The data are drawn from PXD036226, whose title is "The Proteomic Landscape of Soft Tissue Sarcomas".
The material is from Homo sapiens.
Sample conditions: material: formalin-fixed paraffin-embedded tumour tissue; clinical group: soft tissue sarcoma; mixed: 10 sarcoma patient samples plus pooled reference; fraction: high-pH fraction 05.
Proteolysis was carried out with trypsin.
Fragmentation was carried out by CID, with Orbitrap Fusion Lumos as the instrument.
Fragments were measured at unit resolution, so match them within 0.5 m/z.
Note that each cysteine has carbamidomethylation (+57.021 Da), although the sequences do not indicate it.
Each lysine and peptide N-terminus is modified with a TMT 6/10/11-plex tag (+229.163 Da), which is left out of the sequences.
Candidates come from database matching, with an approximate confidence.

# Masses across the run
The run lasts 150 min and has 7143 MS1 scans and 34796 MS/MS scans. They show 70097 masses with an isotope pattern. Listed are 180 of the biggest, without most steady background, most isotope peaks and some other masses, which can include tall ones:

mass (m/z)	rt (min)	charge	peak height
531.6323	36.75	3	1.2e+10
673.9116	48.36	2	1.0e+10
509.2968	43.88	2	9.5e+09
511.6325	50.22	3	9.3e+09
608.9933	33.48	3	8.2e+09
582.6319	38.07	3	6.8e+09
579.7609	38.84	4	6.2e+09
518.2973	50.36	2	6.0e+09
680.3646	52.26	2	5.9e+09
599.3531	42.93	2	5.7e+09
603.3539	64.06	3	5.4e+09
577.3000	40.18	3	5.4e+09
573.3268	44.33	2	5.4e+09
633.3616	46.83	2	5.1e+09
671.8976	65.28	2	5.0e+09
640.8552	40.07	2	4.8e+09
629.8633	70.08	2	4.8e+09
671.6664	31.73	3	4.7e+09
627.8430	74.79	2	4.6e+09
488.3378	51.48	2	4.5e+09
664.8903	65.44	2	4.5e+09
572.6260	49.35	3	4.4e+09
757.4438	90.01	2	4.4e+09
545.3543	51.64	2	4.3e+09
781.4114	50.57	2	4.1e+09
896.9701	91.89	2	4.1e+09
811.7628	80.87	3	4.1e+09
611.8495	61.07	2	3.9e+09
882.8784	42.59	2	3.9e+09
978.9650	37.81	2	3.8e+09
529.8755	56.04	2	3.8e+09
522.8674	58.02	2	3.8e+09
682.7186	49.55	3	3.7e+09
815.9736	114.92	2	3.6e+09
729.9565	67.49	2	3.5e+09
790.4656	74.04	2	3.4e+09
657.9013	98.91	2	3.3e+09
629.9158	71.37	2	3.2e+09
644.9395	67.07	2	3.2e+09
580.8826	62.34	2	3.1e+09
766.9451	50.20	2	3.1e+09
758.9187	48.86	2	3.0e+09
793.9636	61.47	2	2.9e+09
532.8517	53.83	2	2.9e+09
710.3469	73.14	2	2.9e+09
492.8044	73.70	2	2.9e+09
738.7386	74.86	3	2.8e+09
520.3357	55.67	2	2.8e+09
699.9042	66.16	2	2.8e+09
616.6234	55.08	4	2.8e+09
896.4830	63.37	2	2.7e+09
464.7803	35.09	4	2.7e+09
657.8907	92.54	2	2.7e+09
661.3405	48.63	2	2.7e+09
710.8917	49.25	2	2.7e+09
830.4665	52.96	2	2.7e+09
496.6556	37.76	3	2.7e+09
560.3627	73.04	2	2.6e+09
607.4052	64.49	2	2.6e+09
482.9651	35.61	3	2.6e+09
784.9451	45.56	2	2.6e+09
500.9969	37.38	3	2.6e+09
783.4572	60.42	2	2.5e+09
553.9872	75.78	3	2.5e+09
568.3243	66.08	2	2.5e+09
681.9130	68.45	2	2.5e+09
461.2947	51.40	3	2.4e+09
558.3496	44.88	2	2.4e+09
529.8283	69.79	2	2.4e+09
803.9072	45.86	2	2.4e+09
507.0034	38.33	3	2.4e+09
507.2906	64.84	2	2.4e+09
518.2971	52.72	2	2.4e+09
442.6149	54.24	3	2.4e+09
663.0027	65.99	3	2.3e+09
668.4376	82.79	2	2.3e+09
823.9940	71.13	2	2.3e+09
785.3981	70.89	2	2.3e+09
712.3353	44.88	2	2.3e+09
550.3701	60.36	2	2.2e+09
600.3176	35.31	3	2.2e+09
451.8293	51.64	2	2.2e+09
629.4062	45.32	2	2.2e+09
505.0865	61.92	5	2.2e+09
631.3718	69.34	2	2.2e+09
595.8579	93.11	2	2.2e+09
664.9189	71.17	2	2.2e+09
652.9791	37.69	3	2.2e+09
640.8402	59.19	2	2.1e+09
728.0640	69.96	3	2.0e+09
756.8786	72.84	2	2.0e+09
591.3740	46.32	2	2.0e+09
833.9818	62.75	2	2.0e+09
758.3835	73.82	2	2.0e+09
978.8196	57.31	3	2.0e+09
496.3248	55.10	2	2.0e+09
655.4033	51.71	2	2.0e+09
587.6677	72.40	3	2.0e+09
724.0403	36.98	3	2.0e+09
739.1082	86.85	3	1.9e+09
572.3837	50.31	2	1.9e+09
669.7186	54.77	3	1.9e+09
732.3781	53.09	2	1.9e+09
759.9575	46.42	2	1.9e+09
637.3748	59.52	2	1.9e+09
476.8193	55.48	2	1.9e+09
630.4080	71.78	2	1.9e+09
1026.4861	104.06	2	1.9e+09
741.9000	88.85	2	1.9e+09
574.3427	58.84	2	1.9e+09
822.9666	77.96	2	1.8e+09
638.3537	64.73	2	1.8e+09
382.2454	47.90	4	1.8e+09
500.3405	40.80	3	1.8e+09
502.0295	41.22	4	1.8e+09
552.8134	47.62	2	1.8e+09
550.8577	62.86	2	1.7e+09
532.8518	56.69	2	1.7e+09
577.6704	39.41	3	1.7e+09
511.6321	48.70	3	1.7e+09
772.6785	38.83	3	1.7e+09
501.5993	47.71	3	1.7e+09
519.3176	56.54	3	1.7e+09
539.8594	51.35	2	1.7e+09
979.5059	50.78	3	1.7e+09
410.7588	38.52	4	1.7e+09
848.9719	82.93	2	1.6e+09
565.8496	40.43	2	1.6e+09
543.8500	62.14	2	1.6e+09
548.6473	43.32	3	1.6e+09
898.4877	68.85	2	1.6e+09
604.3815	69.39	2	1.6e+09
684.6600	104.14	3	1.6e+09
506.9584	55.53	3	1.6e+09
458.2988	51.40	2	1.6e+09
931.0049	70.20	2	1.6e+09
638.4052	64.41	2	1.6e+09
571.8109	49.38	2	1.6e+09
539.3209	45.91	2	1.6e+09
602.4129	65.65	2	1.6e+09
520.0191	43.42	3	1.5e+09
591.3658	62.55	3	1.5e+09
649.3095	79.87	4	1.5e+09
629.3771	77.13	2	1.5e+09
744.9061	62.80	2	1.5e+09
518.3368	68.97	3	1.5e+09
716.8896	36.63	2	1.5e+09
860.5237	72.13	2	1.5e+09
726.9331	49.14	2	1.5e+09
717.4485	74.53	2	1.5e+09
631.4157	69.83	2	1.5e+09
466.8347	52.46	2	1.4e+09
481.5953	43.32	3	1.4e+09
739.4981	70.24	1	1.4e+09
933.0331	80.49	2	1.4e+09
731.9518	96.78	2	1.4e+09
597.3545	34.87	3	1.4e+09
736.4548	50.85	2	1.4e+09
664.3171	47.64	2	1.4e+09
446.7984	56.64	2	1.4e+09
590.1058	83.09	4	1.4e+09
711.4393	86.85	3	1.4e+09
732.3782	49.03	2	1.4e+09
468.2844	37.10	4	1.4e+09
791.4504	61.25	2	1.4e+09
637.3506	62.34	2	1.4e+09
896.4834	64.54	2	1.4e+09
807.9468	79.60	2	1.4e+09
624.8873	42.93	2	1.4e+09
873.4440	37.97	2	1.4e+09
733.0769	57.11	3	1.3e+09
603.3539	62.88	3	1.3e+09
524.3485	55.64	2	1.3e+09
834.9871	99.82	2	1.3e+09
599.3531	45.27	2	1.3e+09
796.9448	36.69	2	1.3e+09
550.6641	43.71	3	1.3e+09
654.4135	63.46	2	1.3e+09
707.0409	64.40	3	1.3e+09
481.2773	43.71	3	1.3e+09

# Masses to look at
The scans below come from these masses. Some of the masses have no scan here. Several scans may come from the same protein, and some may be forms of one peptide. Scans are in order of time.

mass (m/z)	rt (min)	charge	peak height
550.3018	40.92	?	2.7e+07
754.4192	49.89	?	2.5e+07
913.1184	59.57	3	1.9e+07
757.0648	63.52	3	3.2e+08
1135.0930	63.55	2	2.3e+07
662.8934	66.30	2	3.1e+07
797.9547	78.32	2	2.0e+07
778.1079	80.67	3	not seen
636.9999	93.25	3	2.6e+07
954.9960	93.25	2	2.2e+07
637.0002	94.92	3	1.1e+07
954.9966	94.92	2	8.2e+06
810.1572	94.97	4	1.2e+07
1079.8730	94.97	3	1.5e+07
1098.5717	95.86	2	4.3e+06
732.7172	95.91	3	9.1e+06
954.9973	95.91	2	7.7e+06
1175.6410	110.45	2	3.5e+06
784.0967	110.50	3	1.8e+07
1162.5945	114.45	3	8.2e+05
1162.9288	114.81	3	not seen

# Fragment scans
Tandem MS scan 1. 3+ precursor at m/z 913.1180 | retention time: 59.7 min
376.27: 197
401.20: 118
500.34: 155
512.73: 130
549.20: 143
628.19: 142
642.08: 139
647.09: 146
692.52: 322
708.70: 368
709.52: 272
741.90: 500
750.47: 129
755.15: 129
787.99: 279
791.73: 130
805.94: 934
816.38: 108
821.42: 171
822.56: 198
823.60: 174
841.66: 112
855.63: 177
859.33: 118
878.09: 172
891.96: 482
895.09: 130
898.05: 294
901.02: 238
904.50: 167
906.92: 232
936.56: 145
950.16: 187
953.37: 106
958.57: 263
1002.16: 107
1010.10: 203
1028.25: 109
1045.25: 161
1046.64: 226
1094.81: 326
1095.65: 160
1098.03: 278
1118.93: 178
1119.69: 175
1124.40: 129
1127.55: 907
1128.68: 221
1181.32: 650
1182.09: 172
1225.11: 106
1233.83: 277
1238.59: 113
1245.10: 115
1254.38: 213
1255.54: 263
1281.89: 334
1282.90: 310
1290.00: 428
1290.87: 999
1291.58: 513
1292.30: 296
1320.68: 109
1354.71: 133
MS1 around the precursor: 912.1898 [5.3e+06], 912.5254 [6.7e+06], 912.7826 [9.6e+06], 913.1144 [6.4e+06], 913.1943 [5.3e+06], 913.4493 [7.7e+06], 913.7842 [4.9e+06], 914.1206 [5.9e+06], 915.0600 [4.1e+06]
Proposed peptide: DDDGALHAACQVQPSATLDAAQ[Deamidated]PR
ID confidence: 0.95
Protein: Extracellular superoxide dismutase [Cu-Zn] (SOD3, P08294)
Matched peaks: b13²⁺ at 805.94, y11 at 1127.55, y14²⁺ or b12²⁺ at 741.90, b23²⁺ at 1281.89, b11²⁺ at 692.52, b15²⁺ at 898.05, b19²⁺ at 1098.03, b22²⁺ at 1233.83, b10 or y12 at 1255.54, y11 iso1 at 1128.68, y12²⁺ or b10²⁺ at 628.19, y13 at 1354.71, b8²⁺ at 512.73, y3 at 401.20, b6 at 816.38, b7 at 953.37

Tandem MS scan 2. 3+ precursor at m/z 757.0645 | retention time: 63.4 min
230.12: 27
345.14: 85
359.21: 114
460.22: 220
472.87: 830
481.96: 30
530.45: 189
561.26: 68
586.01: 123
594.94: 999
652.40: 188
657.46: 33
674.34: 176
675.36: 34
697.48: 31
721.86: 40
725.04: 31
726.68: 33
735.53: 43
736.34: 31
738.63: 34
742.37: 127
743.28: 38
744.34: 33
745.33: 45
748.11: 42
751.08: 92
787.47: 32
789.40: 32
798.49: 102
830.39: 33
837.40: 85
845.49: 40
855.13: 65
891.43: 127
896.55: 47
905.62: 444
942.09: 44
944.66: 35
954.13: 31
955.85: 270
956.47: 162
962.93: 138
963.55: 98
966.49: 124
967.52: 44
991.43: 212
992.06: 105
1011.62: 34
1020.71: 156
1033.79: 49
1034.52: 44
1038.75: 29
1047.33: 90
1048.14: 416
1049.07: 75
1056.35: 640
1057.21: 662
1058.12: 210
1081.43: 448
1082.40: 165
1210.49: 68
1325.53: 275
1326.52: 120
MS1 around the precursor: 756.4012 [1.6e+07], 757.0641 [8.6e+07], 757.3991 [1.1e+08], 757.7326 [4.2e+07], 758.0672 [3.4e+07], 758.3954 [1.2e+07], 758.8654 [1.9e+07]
Proposed peptide: DDTIYEDEDVKEAIR
ID confidence: 0.99
Protein: Cytochrome b-c1 complex subunit 7 (UQCRB, P14927)
Matched peaks: y8²⁺ at 594.94, y6²⁺ at 472.87, b7 at 1081.43, y13²⁺ at 905.62, b14²⁺ at 1048.14, b9 at 1325.53, b12²⁺ at 955.85, b2 at 460.22, b13²⁺ at 991.43, y7²⁺ at 530.45, y9²⁺ at 652.40, b4 at 674.34, b7 iso1 at 1082.40, y14²⁺ at 962.93, b11²⁺ at 891.43, b6 at 966.49, y8-H2O²⁺ at 586.01, b9 iso1 at 1326.52, y3 at 359.21, y11²⁺ at 798.49, p-H2O³⁺ at 751.08, b1 at 345.14, b5 at 837.40, b8 at 1210.49, b3 at 561.26, y12²⁺ at 855.13, y13-H2O²⁺ at 896.55, b6 iso1 at 967.52, y5 at 845.49, y6 at 944.66, b4 iso1 at 675.36, y11-H2O²⁺ at 789.40, y14-H2O²⁺ at 954.13

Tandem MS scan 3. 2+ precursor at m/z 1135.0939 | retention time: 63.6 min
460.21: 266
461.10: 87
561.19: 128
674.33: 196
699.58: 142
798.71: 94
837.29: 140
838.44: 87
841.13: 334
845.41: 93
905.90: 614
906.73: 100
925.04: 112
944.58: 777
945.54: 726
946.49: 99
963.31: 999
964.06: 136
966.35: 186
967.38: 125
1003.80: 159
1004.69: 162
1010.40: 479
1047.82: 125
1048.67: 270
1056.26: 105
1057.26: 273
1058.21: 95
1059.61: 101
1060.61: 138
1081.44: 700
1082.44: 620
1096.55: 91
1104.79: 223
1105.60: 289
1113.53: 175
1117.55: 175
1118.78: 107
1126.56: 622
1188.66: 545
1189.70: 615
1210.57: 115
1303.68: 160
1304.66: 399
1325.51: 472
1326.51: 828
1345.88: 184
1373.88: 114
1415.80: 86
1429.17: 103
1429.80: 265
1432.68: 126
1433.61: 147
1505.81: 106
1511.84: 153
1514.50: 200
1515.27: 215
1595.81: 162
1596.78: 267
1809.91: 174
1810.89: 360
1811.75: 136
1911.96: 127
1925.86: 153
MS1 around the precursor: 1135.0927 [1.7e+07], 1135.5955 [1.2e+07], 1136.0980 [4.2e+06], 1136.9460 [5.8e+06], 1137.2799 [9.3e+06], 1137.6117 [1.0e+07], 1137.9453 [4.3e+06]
Same neutral mass as scan 2, at another charge and at about the same time. Recurring here: scan 2's b6, b7, b8, b9, y5, y6, y13²⁺ and y14²⁺.
Proposed peptide: DDTIYEDEDVKEAIR
ID confidence: 0.99
Protein: Cytochrome b-c1 complex subunit 7 (UQCRB, P14927)
Matched peaks: y14²⁺ at 963.31, y6 at 944.58, b7 at 1081.44, y13²⁺ at 905.90, y8 at 1188.66, b9 at 1325.51, b2 at 460.21, b4 at 674.33, b6 at 966.35, y13 at 1809.91, y11 at 1595.81, y9 at 1303.68, b5 at 837.29, b3 at 561.19, y10 at 1432.68, b6 iso1 at 967.38, b8 at 1210.57, y7 at 1059.61, y5 at 845.41, b2 iso1 at 461.10, b5 iso1 at 838.44

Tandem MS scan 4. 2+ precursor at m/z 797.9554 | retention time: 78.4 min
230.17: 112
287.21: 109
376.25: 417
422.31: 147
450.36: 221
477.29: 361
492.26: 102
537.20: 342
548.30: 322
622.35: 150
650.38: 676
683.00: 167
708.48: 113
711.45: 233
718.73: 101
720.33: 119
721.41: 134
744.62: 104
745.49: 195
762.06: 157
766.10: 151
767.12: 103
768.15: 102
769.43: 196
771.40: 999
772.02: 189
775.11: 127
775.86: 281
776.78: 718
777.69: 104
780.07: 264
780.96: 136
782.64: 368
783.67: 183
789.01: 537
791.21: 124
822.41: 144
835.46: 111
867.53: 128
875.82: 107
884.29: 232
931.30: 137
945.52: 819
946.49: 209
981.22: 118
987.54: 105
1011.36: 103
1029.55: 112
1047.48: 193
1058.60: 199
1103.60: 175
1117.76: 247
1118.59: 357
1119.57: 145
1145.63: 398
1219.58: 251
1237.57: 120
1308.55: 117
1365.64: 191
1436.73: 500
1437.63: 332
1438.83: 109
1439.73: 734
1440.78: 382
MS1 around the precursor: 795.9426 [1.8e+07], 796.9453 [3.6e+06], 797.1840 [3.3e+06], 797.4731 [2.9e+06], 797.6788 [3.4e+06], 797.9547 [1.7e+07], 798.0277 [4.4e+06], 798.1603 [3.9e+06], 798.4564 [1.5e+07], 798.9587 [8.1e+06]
Proposed peptide: GYSIFSYATK
ID confidence: 0.99
Protein: C-reactive protein (CRP, P02741)
Matched peaks: y6 at 945.52, b4 at 650.38, p-H2O²⁺ at 789.01, y1 at 376.25, y8 at 1145.63, y2 at 477.29, b8 at 1118.59, b3 at 537.20, y3 at 548.30, b9 at 1219.58, y4 at 711.45, b2 at 450.36, y6 iso1 at 946.49, y7 at 1058.60, a5 at 769.43, b7 at 1047.48, a4 at 622.35, a2 at 422.31, b8 iso1 at 1119.57, y9 at 1308.55, b7-H2O at 1029.55, b1 at 287.21

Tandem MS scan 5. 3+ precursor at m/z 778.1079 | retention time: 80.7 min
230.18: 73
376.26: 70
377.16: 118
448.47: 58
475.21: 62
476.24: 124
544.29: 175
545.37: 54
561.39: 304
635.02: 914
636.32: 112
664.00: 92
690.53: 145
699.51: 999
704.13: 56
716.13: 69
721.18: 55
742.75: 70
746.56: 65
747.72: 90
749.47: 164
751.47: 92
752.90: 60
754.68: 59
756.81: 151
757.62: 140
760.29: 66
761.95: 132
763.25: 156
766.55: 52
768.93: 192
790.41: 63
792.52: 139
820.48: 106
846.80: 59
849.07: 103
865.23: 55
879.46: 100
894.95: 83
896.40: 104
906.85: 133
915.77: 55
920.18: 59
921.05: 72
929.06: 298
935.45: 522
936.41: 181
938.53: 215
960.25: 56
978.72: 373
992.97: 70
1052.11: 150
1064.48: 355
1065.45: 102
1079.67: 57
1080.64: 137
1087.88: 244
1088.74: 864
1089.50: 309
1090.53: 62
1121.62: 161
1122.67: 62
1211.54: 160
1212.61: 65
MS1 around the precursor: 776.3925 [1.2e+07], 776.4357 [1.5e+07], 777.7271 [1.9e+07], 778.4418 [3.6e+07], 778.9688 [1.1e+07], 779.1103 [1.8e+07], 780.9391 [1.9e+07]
Proposed peptide: FVCLADEFPQPVRPAK
ID confidence: 0.99
Protein: Uncharacterized protein C11orf96 (C11orf96, Q7Z7L8)
Matched peaks: y10²⁺ at 699.51, y9²⁺ at 635.02, b6 at 935.45, y15²⁺ at 978.72, b7 at 1064.48, y8²⁺ at 561.39, y14²⁺ at 929.06, b6 iso1 at 936.41, y3 at 544.29, b4 at 749.47, y8 at 1121.62, b8 at 1211.54, y11²⁺ at 756.81, y10-H2O²⁺ at 690.53, y12²⁺ at 792.52, b2 at 476.24, b1 at 377.16, b3 at 636.32, b5 at 820.48, y6 at 896.40, y13²⁺ at 849.07, b7 iso1 at 1065.45, y6-NH3 at 879.46, b13²⁺ at 894.95, y1 at 376.26, b8 iso1 at 1212.61, y8 iso1 at 1122.67, y3 iso1 at 545.37

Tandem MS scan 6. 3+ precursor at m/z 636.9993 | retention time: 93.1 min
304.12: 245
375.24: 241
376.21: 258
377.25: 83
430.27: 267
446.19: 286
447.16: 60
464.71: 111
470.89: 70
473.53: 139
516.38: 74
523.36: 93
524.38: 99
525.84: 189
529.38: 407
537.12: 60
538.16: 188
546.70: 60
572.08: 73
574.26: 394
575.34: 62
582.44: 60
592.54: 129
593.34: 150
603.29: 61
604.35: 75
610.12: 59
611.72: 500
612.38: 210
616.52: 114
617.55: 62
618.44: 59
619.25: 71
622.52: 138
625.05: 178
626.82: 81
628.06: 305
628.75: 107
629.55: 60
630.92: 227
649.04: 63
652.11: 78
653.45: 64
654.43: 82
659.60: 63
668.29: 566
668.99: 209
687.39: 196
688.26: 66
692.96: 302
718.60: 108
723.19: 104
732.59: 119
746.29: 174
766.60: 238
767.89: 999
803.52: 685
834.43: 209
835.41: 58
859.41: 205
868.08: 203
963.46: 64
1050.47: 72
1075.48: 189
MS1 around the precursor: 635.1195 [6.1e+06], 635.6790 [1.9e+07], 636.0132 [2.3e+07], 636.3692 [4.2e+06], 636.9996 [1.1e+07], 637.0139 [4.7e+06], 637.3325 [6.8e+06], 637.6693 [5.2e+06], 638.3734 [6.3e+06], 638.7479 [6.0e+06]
Proposed peptide: QMEQISQ[Deamidated]FLQAAER
ID confidence: 0.99
Protein: Transgelin-2 (TAGLN2, P37802)
Matched peaks: b11²⁺ at 767.89, b12²⁺ at 803.52, b9²⁺ at 668.29, b8²⁺ at 611.72, b7-H2O²⁺ at 529.38, y5 at 574.26, y4 at 446.19, y2 at 304.12, y3 at 375.24, p-H2O³⁺ at 630.92, y7 at 834.43, b5 at 859.41, b13²⁺ at 868.08, y6 at 687.39, b7 at 1075.48, y9²⁺ at 525.84, b7²⁺ at 538.16, b4 at 746.29, b10²⁺ at 732.59, y9 at 1050.47, y6 iso1 at 688.26, y8 at 963.46, y5 iso1 at 575.34, y10²⁺ at 582.44, y4 iso1 at 447.16, y7 iso1 at 835.41

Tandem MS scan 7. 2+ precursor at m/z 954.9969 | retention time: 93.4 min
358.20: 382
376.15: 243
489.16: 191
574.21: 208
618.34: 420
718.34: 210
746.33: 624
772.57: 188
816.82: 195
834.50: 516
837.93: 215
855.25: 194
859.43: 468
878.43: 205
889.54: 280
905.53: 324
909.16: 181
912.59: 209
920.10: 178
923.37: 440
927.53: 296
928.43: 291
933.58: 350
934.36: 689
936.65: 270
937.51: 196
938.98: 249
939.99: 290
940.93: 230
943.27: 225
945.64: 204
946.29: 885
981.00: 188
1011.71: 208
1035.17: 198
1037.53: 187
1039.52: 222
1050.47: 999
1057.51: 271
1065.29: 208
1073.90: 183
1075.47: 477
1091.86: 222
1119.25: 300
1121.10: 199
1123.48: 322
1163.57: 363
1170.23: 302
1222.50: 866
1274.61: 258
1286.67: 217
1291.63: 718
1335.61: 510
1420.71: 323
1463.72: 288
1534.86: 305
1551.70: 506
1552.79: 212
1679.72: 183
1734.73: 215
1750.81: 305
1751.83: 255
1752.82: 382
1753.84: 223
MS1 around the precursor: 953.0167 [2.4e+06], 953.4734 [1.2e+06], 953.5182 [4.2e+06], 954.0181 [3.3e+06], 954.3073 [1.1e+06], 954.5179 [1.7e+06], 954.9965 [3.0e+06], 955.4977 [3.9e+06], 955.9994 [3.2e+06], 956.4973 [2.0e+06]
Same neutral mass as scan 6, in a different charge state and at about the same time. Recurring here: that scan's b4, b5, b7, y5, y7 and y9.
Proposed peptide: QMEQISQ[Deamidated]FLQAAER
ID confidence: 0.99
Protein: Transgelin-2 (TAGLN2, P37802)
Matched peaks: y9 at 1050.47, p-H2O²⁺ at 946.29, b8 at 1222.50, y11 at 1291.63, b4 at 746.33, y7 at 834.50, b9 at 1335.61, y13 at 1551.70, b7 at 1075.47, b5 at 859.43, b3 at 618.34, b1 at 358.20, y10 at 1163.57, y12 at 1420.71, b11 at 1534.86, b10 at 1463.72, b7-H2O at 1057.51, y11-NH3 at 1274.61, b13 at 1734.73, y13 iso1 at 1552.79, a4 at 718.34, y5 at 574.21, b2 at 489.16

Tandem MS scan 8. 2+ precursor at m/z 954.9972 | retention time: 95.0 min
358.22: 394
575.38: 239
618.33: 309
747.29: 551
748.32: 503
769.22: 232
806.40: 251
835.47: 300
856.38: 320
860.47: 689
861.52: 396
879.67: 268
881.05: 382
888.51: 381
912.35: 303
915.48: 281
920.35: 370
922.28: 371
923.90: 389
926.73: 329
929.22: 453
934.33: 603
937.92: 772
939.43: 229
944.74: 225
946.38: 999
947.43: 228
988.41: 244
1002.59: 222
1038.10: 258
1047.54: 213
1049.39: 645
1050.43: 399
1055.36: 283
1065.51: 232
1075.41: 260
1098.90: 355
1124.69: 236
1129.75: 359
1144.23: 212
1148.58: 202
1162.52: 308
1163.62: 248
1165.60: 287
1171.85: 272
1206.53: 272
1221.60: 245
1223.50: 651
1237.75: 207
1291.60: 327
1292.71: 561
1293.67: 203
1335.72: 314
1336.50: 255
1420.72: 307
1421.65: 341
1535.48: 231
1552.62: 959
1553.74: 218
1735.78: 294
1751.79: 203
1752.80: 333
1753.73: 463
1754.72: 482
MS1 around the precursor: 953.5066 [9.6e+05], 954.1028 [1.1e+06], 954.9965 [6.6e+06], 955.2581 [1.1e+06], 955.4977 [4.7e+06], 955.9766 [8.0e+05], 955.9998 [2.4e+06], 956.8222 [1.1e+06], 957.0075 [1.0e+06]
Same precursor as scan 7, but 2 min later. A modification may sit on another residue here, which would move the fragments between the two sites. Recurring here: scan 7's b1, b3, b7, b9, y11 and y12.
Proposed peptide: QMEQ[Deamidated]ISQFLQAAER
ID confidence: 0.98
Protein: Transgelin-2 (TAGLN2, P37802)
Matched peaks: p-H2O²⁺ at 946.38, b5 at 860.47, y9 at 1049.39, b4 at 747.29, y9 iso1 at 1050.43, b5 iso1 at 861.52, b1 at 358.22, y12 iso1 at 1421.65, y11 at 1291.60, b9 at 1335.72, b3 at 618.33, y10 at 1162.52, y12 at 1420.72, b7 at 1075.41, y10 iso1 at 1163.62, a7 at 1047.54

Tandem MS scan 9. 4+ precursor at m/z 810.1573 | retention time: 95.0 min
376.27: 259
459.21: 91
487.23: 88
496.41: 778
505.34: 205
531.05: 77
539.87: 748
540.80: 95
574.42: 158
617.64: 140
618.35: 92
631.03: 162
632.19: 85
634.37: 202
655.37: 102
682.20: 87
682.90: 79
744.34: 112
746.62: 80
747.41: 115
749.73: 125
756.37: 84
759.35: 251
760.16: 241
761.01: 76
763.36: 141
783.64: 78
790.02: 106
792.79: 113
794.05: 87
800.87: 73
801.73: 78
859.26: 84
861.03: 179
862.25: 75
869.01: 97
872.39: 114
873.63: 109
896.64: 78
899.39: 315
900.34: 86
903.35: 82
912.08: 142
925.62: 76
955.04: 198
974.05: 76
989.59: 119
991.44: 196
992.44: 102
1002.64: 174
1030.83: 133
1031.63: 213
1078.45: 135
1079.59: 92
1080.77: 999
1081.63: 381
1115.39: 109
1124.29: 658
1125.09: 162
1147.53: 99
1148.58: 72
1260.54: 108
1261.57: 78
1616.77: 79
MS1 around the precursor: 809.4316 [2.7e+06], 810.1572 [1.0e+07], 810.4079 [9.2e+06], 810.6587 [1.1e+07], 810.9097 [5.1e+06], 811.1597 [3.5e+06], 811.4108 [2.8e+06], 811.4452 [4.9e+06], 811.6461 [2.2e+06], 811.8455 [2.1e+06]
Proposed peptide: TQPVTFDEIQEVEEEGVSPMEEEK
ID confidence: 0.99
Protein: Uncharacterized protein C11orf96 (C11orf96, Q7Z7L8)
Matched peaks: b17²⁺ at 1080.77, y6²⁺ at 496.41, y7²⁺ at 539.87, b18²⁺ at 1124.29, y1 at 376.27, b11²⁺ at 759.35, y2 at 505.34, y3 at 634.37, y6 at 991.44, y13²⁺ at 861.03, b15²⁺ at 1002.64, b8²⁺ at 574.42, y4 at 763.36, y7 at 1078.45, b16²⁺ at 1030.83, y15²⁺ at 989.59, b9 at 1260.54, y6 iso1 at 992.44, b4 at 655.37, b8 at 1147.53, y7 iso1 at 1079.59, b2 at 459.21, y2-H2O or y6-H2O²⁺ at 487.23, b5 at 756.37, b6 at 903.35, b12 at 1616.77, b9 iso1 at 1261.57, y14²⁺ at 925.62, b8 iso1 at 1148.58

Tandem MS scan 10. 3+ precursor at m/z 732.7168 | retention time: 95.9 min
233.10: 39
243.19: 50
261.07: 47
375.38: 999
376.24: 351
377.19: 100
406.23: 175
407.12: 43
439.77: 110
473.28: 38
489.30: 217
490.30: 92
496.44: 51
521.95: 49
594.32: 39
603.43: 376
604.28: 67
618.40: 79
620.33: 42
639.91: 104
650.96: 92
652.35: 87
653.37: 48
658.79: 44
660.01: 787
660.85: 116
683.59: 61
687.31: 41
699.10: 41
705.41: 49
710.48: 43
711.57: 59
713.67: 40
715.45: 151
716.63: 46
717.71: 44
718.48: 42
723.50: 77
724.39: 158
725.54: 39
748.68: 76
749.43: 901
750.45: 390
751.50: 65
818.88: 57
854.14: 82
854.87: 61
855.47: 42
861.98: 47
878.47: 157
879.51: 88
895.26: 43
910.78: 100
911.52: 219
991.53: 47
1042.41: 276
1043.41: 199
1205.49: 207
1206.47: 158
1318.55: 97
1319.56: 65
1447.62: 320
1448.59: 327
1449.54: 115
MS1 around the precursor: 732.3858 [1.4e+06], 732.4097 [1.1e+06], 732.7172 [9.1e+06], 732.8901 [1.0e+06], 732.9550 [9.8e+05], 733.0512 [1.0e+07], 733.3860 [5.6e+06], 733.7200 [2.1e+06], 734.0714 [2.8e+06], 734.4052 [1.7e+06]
Proposed peptide: YEEEN[Deamidated]FYLEPYLK
ID confidence: 0.95
Protein: Cytochrome b-c1 complex subunit 7 (UQCRB, P14927)
Matched peaks: y4²⁺ at 375.38, y4 at 749.43, b8²⁺ at 660.01, y4 iso1 at 750.45, b7²⁺ at 603.43, y1 at 376.24, b9 iso1 at 1448.59, b9 at 1447.62, b6 at 1042.41, y2 at 489.30, b7 at 1205.49, b6 iso1 at 1043.41, b7 iso1 at 1206.47, b9²⁺ at 724.39, y5 at 878.47, b9-H2O²⁺ at 715.45, y5²⁺ at 439.77, y1 iso1 at 377.19, b12²⁺ at 910.78, b8 at 1318.55, y2 iso1 at 490.30, b8-H2O²⁺ at 650.96, y5 iso1 at 879.51, y3 at 652.35, b11²⁺ at 854.14, b8 iso1 at 1319.56, y6²⁺ at 496.44, y3 iso1 at 653.37, y6 at 991.53, b5 at 895.26, b7-H2O²⁺ at 594.32

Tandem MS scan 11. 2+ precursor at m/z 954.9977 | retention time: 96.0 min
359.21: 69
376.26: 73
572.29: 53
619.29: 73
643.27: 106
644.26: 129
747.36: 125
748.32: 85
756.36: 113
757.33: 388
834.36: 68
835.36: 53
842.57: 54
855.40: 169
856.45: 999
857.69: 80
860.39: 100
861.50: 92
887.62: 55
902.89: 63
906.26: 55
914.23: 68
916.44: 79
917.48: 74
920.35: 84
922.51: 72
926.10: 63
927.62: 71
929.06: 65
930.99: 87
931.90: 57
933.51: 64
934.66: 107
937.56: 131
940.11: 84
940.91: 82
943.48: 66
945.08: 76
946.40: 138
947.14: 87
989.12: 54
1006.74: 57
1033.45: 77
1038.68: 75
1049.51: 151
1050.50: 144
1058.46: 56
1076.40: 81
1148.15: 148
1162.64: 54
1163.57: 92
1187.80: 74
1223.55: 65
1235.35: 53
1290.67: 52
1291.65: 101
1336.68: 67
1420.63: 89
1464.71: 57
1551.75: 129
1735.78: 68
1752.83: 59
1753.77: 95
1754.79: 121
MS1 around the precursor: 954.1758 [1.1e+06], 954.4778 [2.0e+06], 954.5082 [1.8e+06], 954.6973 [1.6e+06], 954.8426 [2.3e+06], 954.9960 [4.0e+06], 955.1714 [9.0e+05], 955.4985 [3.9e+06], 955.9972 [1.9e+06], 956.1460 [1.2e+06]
The same precursor as scan 8. A modification may sit on another residue here, which would move the fragments between the two sites. Shared peaks include that scan's b4, b5, y9 and y10.
Proposed peptide: Q[Deamidated]MEQISQFLQAAER
ID confidence: 0.55
Other contenders: QMEQ[Deamidated]ISQFLQAAER - 0.15; anything else - 0.30
Protein: Transgelin-2 (TAGLN2, P37802), if the peptide is right
Matched peaks, assuming the first: y9 at 1049.51, b4 at 747.36, b5 at 860.39, b3 at 619.29, b1 at 359.21, y7 at 834.36, b7-NH3 at 1058.46, b5-H2O at 842.57, y10 at 1162.64, y11 at 1290.67

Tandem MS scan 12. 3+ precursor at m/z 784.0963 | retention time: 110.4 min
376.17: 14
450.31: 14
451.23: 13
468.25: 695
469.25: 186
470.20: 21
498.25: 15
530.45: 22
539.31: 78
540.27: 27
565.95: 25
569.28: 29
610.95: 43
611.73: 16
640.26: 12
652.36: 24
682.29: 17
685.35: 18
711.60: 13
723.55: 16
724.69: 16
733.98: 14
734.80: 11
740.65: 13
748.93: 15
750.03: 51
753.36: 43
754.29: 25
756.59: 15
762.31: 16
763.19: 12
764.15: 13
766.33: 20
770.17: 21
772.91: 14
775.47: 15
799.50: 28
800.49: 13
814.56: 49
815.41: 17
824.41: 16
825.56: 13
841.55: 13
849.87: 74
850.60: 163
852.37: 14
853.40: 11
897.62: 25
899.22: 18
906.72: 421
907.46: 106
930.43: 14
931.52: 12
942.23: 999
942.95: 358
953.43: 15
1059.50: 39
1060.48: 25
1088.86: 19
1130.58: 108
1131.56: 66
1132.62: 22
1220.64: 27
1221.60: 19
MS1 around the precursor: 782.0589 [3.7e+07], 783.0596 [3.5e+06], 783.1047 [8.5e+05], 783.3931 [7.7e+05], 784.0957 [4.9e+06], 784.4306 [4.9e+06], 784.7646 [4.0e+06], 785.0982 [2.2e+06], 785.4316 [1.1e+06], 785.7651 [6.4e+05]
Proposed peptide: LVDELMEAPGDVEALAPPVR
ID confidence: 0.99
Protein: Adhesion G protein-coupled receptor E5 (ADGRE5, P48960)
Matched peaks: b16²⁺ at 942.23, y4 at 468.25, b15²⁺ at 906.72, y4 iso1 at 469.25, b8 at 1130.58, b14²⁺ at 849.87, b8 iso1 at 1131.56, b12²⁺ at 750.03, b13²⁺ at 814.56, y12²⁺ at 610.95, b7 at 1059.50, b5 at 799.50, y12 at 1220.64, b7 iso1 at 1060.48, y6 at 652.36, y12 iso1 at 1221.60, b5 iso1 at 800.49

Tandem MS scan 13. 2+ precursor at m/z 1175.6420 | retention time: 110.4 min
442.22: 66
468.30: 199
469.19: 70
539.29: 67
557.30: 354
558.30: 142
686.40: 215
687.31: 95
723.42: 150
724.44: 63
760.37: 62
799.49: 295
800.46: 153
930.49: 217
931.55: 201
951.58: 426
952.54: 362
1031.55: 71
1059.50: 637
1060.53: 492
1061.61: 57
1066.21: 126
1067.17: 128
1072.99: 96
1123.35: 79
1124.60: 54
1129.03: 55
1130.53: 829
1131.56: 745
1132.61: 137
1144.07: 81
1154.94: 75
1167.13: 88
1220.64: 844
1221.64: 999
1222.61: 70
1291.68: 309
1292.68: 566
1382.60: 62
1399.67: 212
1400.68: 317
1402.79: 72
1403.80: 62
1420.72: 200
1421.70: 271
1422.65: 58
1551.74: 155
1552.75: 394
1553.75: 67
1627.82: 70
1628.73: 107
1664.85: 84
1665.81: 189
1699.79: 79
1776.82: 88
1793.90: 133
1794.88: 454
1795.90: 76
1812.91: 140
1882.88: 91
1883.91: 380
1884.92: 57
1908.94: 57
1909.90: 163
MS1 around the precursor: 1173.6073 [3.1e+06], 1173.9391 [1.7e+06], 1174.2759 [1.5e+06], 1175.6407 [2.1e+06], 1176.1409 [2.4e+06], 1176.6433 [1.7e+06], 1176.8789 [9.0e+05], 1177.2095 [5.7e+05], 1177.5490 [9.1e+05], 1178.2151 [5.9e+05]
Same neutral mass as scan 12, in a different charge state and at about the same time. The peaks in common include that scan's b5, b7, b8, y4 and y12.
Proposed peptide: LVDELMEAPGDVEALAPPVR
ID confidence: 0.99
Protein: Adhesion G protein-coupled receptor E5 (ADGRE5, P48960)
Matched peaks: y12 at 1220.64, b8 at 1130.53, b8 iso1 at 1131.56, b7 at 1059.50, b7 iso1 at 1060.53, y9 at 951.58, b3 at 557.30, y13 at 1291.68, b5 at 799.49, b6 at 930.49, b4 at 686.40, b11 at 1399.67, y14 at 1420.72, y4 at 468.30, y15 at 1551.74, b5 iso1 at 800.46, y7 at 723.42, b3 iso1 at 558.30, y17 at 1793.90, b4 iso1 at 687.31, b16 at 1882.88, y17-NH3 at 1776.82, y16 at 1664.85, y14-H2O at 1402.79, a7 at 1031.55, y4 iso1 at 469.19, b13 at 1627.82, b2 at 442.22, y7 iso1 at 724.44, y14-H2O iso1 at 1403.80, y18 at 1908.94

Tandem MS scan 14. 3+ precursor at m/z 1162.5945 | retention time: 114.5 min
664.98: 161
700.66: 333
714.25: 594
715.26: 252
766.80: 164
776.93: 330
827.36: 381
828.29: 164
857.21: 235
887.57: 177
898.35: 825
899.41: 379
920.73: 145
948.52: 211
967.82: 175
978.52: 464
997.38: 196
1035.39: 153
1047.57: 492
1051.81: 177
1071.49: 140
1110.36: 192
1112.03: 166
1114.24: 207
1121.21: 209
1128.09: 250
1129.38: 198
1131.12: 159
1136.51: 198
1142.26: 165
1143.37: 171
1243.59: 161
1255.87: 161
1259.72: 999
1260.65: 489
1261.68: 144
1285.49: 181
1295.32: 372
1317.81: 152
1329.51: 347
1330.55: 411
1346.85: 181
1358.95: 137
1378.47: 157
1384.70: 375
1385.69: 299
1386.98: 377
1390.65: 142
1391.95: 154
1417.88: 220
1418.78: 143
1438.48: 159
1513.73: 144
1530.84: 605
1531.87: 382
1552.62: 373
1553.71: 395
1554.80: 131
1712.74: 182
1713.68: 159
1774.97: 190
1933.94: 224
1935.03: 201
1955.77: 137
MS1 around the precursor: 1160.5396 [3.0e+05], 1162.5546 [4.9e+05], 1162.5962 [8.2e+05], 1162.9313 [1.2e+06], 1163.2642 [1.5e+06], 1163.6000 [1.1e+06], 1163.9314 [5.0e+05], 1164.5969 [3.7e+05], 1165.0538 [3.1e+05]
Proposed peptide: LYQSNLVLVSAIN[Deamidated]GACPAGGCLVALTCDYR
ID confidence: 0.90
Protein: Enoyl-CoA delta isomerase 1, mitochondrial (ECI1, P42126)
Matched peaks: b9 at 1259.72, y7 at 898.35, b12 at 1530.84, y5 at 714.25, b7 at 1047.57, b9 iso1 at 1260.65, y18²⁺ at 978.52, b24²⁺ at 1330.55, y14 iso1 at 1553.71, b12 iso1 at 1531.87, y6 at 827.36, y7 iso1 at 899.41, b25²⁺ at 1386.98, y12 at 1384.70, y14 at 1552.62, y14²⁺ at 776.93, y12 iso1 at 1385.69, y5 iso1 at 715.26, y15²⁺ at 857.21, b16 at 1933.94, b11 or y27-H2O²⁺ at 1417.88, b6 at 948.52, y21²⁺ at 1114.24, b16 iso1 at 1935.03, y8 at 997.38, y15 at 1712.74, b10 at 1346.85, b15²⁺ at 887.57, b18²⁺ at 1051.81, b16²⁺ at 967.82, y6 iso1 at 828.29, y15 iso1 at 1713.68, y19²⁺ at 1035.39, y18 at 1955.77

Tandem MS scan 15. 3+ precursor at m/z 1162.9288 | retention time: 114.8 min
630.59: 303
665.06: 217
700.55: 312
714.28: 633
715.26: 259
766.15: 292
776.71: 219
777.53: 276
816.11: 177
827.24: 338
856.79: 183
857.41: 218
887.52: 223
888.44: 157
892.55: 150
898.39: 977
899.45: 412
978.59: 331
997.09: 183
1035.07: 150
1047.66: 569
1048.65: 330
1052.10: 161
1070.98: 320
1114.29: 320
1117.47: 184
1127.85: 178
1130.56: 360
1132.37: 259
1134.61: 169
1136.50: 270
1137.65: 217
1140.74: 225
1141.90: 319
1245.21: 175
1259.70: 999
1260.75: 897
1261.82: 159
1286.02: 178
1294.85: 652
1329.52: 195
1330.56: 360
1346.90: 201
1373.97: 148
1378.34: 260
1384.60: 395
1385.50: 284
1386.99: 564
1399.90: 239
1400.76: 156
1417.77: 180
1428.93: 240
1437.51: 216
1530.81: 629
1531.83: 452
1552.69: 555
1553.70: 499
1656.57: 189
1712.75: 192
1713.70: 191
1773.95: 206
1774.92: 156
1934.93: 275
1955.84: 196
Proposed peptide: LYQSNLVLVSAIN[Deamidated]GACPAGGCLVALTCDYR isolated at M+1
ID confidence: 0.90
Protein: Enoyl-CoA delta isomerase 1, mitochondrial (ECI1, P42126)
Matched peaks: b9 at 1259.70, y7 at 898.39, b9 iso1 at 1260.75, b23²⁺ at 1294.85, y5 at 714.28, b12 at 1530.81, b7 at 1047.66, b25²⁺ at 1386.99, y14 at 1552.69, y14 iso1 at 1553.70, b12 iso1 at 1531.83, y7 iso1 at 899.45, y12 at 1384.60, b24²⁺ at 1330.56, y6 at 827.24, y18²⁺ at 978.59, b7 iso1 at 1048.65, y21²⁺ at 1114.29, y20²⁺ or b19-H2O²⁺ at 1070.98, b12²⁺ at 766.15, y12 iso1 at 1385.50, y5 iso1 at 715.26, b15²⁺ at 887.52, b26²⁺ at 1437.51, b15 at 1773.95, b10 at 1346.90, y18 at 1955.84, y15 at 1712.75, y15 iso1 at 1713.70, b29²⁺ at 1656.57, y15²⁺ at 856.79, b11 at 1417.77, b22²⁺ at 1245.21, b15 iso1 at 1774.92, y16²⁺ at 892.55, y19²⁺ at 1035.07

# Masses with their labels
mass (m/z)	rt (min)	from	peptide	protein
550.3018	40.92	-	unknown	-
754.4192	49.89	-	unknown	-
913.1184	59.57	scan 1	DDDGALHAACQVQPSATLDAAQ[Deamidated]PR	SOD3
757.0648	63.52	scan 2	DDTIYEDEDVKEAIR	UQCRB
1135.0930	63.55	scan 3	DDTIYEDEDVKEAIR	UQCRB
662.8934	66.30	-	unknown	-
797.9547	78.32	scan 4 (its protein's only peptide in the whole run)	GYSIFSYATK	CRP (rests on one peptide)
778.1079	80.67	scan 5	FVCLADEFPQPVRPAK	C11orf96
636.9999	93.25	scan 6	QMEQISQ[Deamidated]FLQAAER	TAGLN2
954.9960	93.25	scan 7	QMEQISQ[Deamidated]FLQAAER	TAGLN2
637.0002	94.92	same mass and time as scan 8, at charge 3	QMEQ[Deamidated]ISQFLQAAER	TAGLN2
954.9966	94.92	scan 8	QMEQ[Deamidated]ISQFLQAAER	TAGLN2
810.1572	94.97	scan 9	TQPVTFDEIQEVEEEGVSPMEEEK	C11orf96
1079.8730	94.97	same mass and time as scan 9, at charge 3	TQPVTFDEIQEVEEEGVSPMEEEK	C11orf96
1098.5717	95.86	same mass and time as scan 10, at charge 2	YEEEN[Deamidated]FYLEPYLK	UQCRB
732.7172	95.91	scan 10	YEEEN[Deamidated]FYLEPYLK	UQCRB
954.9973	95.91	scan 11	Q[Deamidated]MEQISQFLQAAER (uncertain)	TAGLN2, if the peptide is right
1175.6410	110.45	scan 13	LVDELMEAPGDVEALAPPVR	ADGRE5
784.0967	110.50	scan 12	LVDELMEAPGDVEALAPPVR	ADGRE5
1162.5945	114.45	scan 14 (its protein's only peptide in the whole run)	LYQSNLVLVSAIN[Deamidated]GACPAGGCLVALTCDYR	ECI1 (rests on one peptide)
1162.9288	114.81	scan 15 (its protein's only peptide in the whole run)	LYQSNLVLVSAIN[Deamidated]GACPAGGCLVALTCDYR isolated at M+1	ECI1 (rests on one peptide)

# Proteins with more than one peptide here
- Scans 2, 3 and 10: 2 peptides of Cytochrome b-c1 complex subunit 7 (UQCRB, P14927). These scans cover residues 35-49 and 84-96 of its 111 residues.
- Scans 5 and 9: 2 peptides of Uncharacterized protein C11orf96 (C11orf96, Q7Z7L8). These scans cover residues 22-37 and 55-78 of its 122 residues.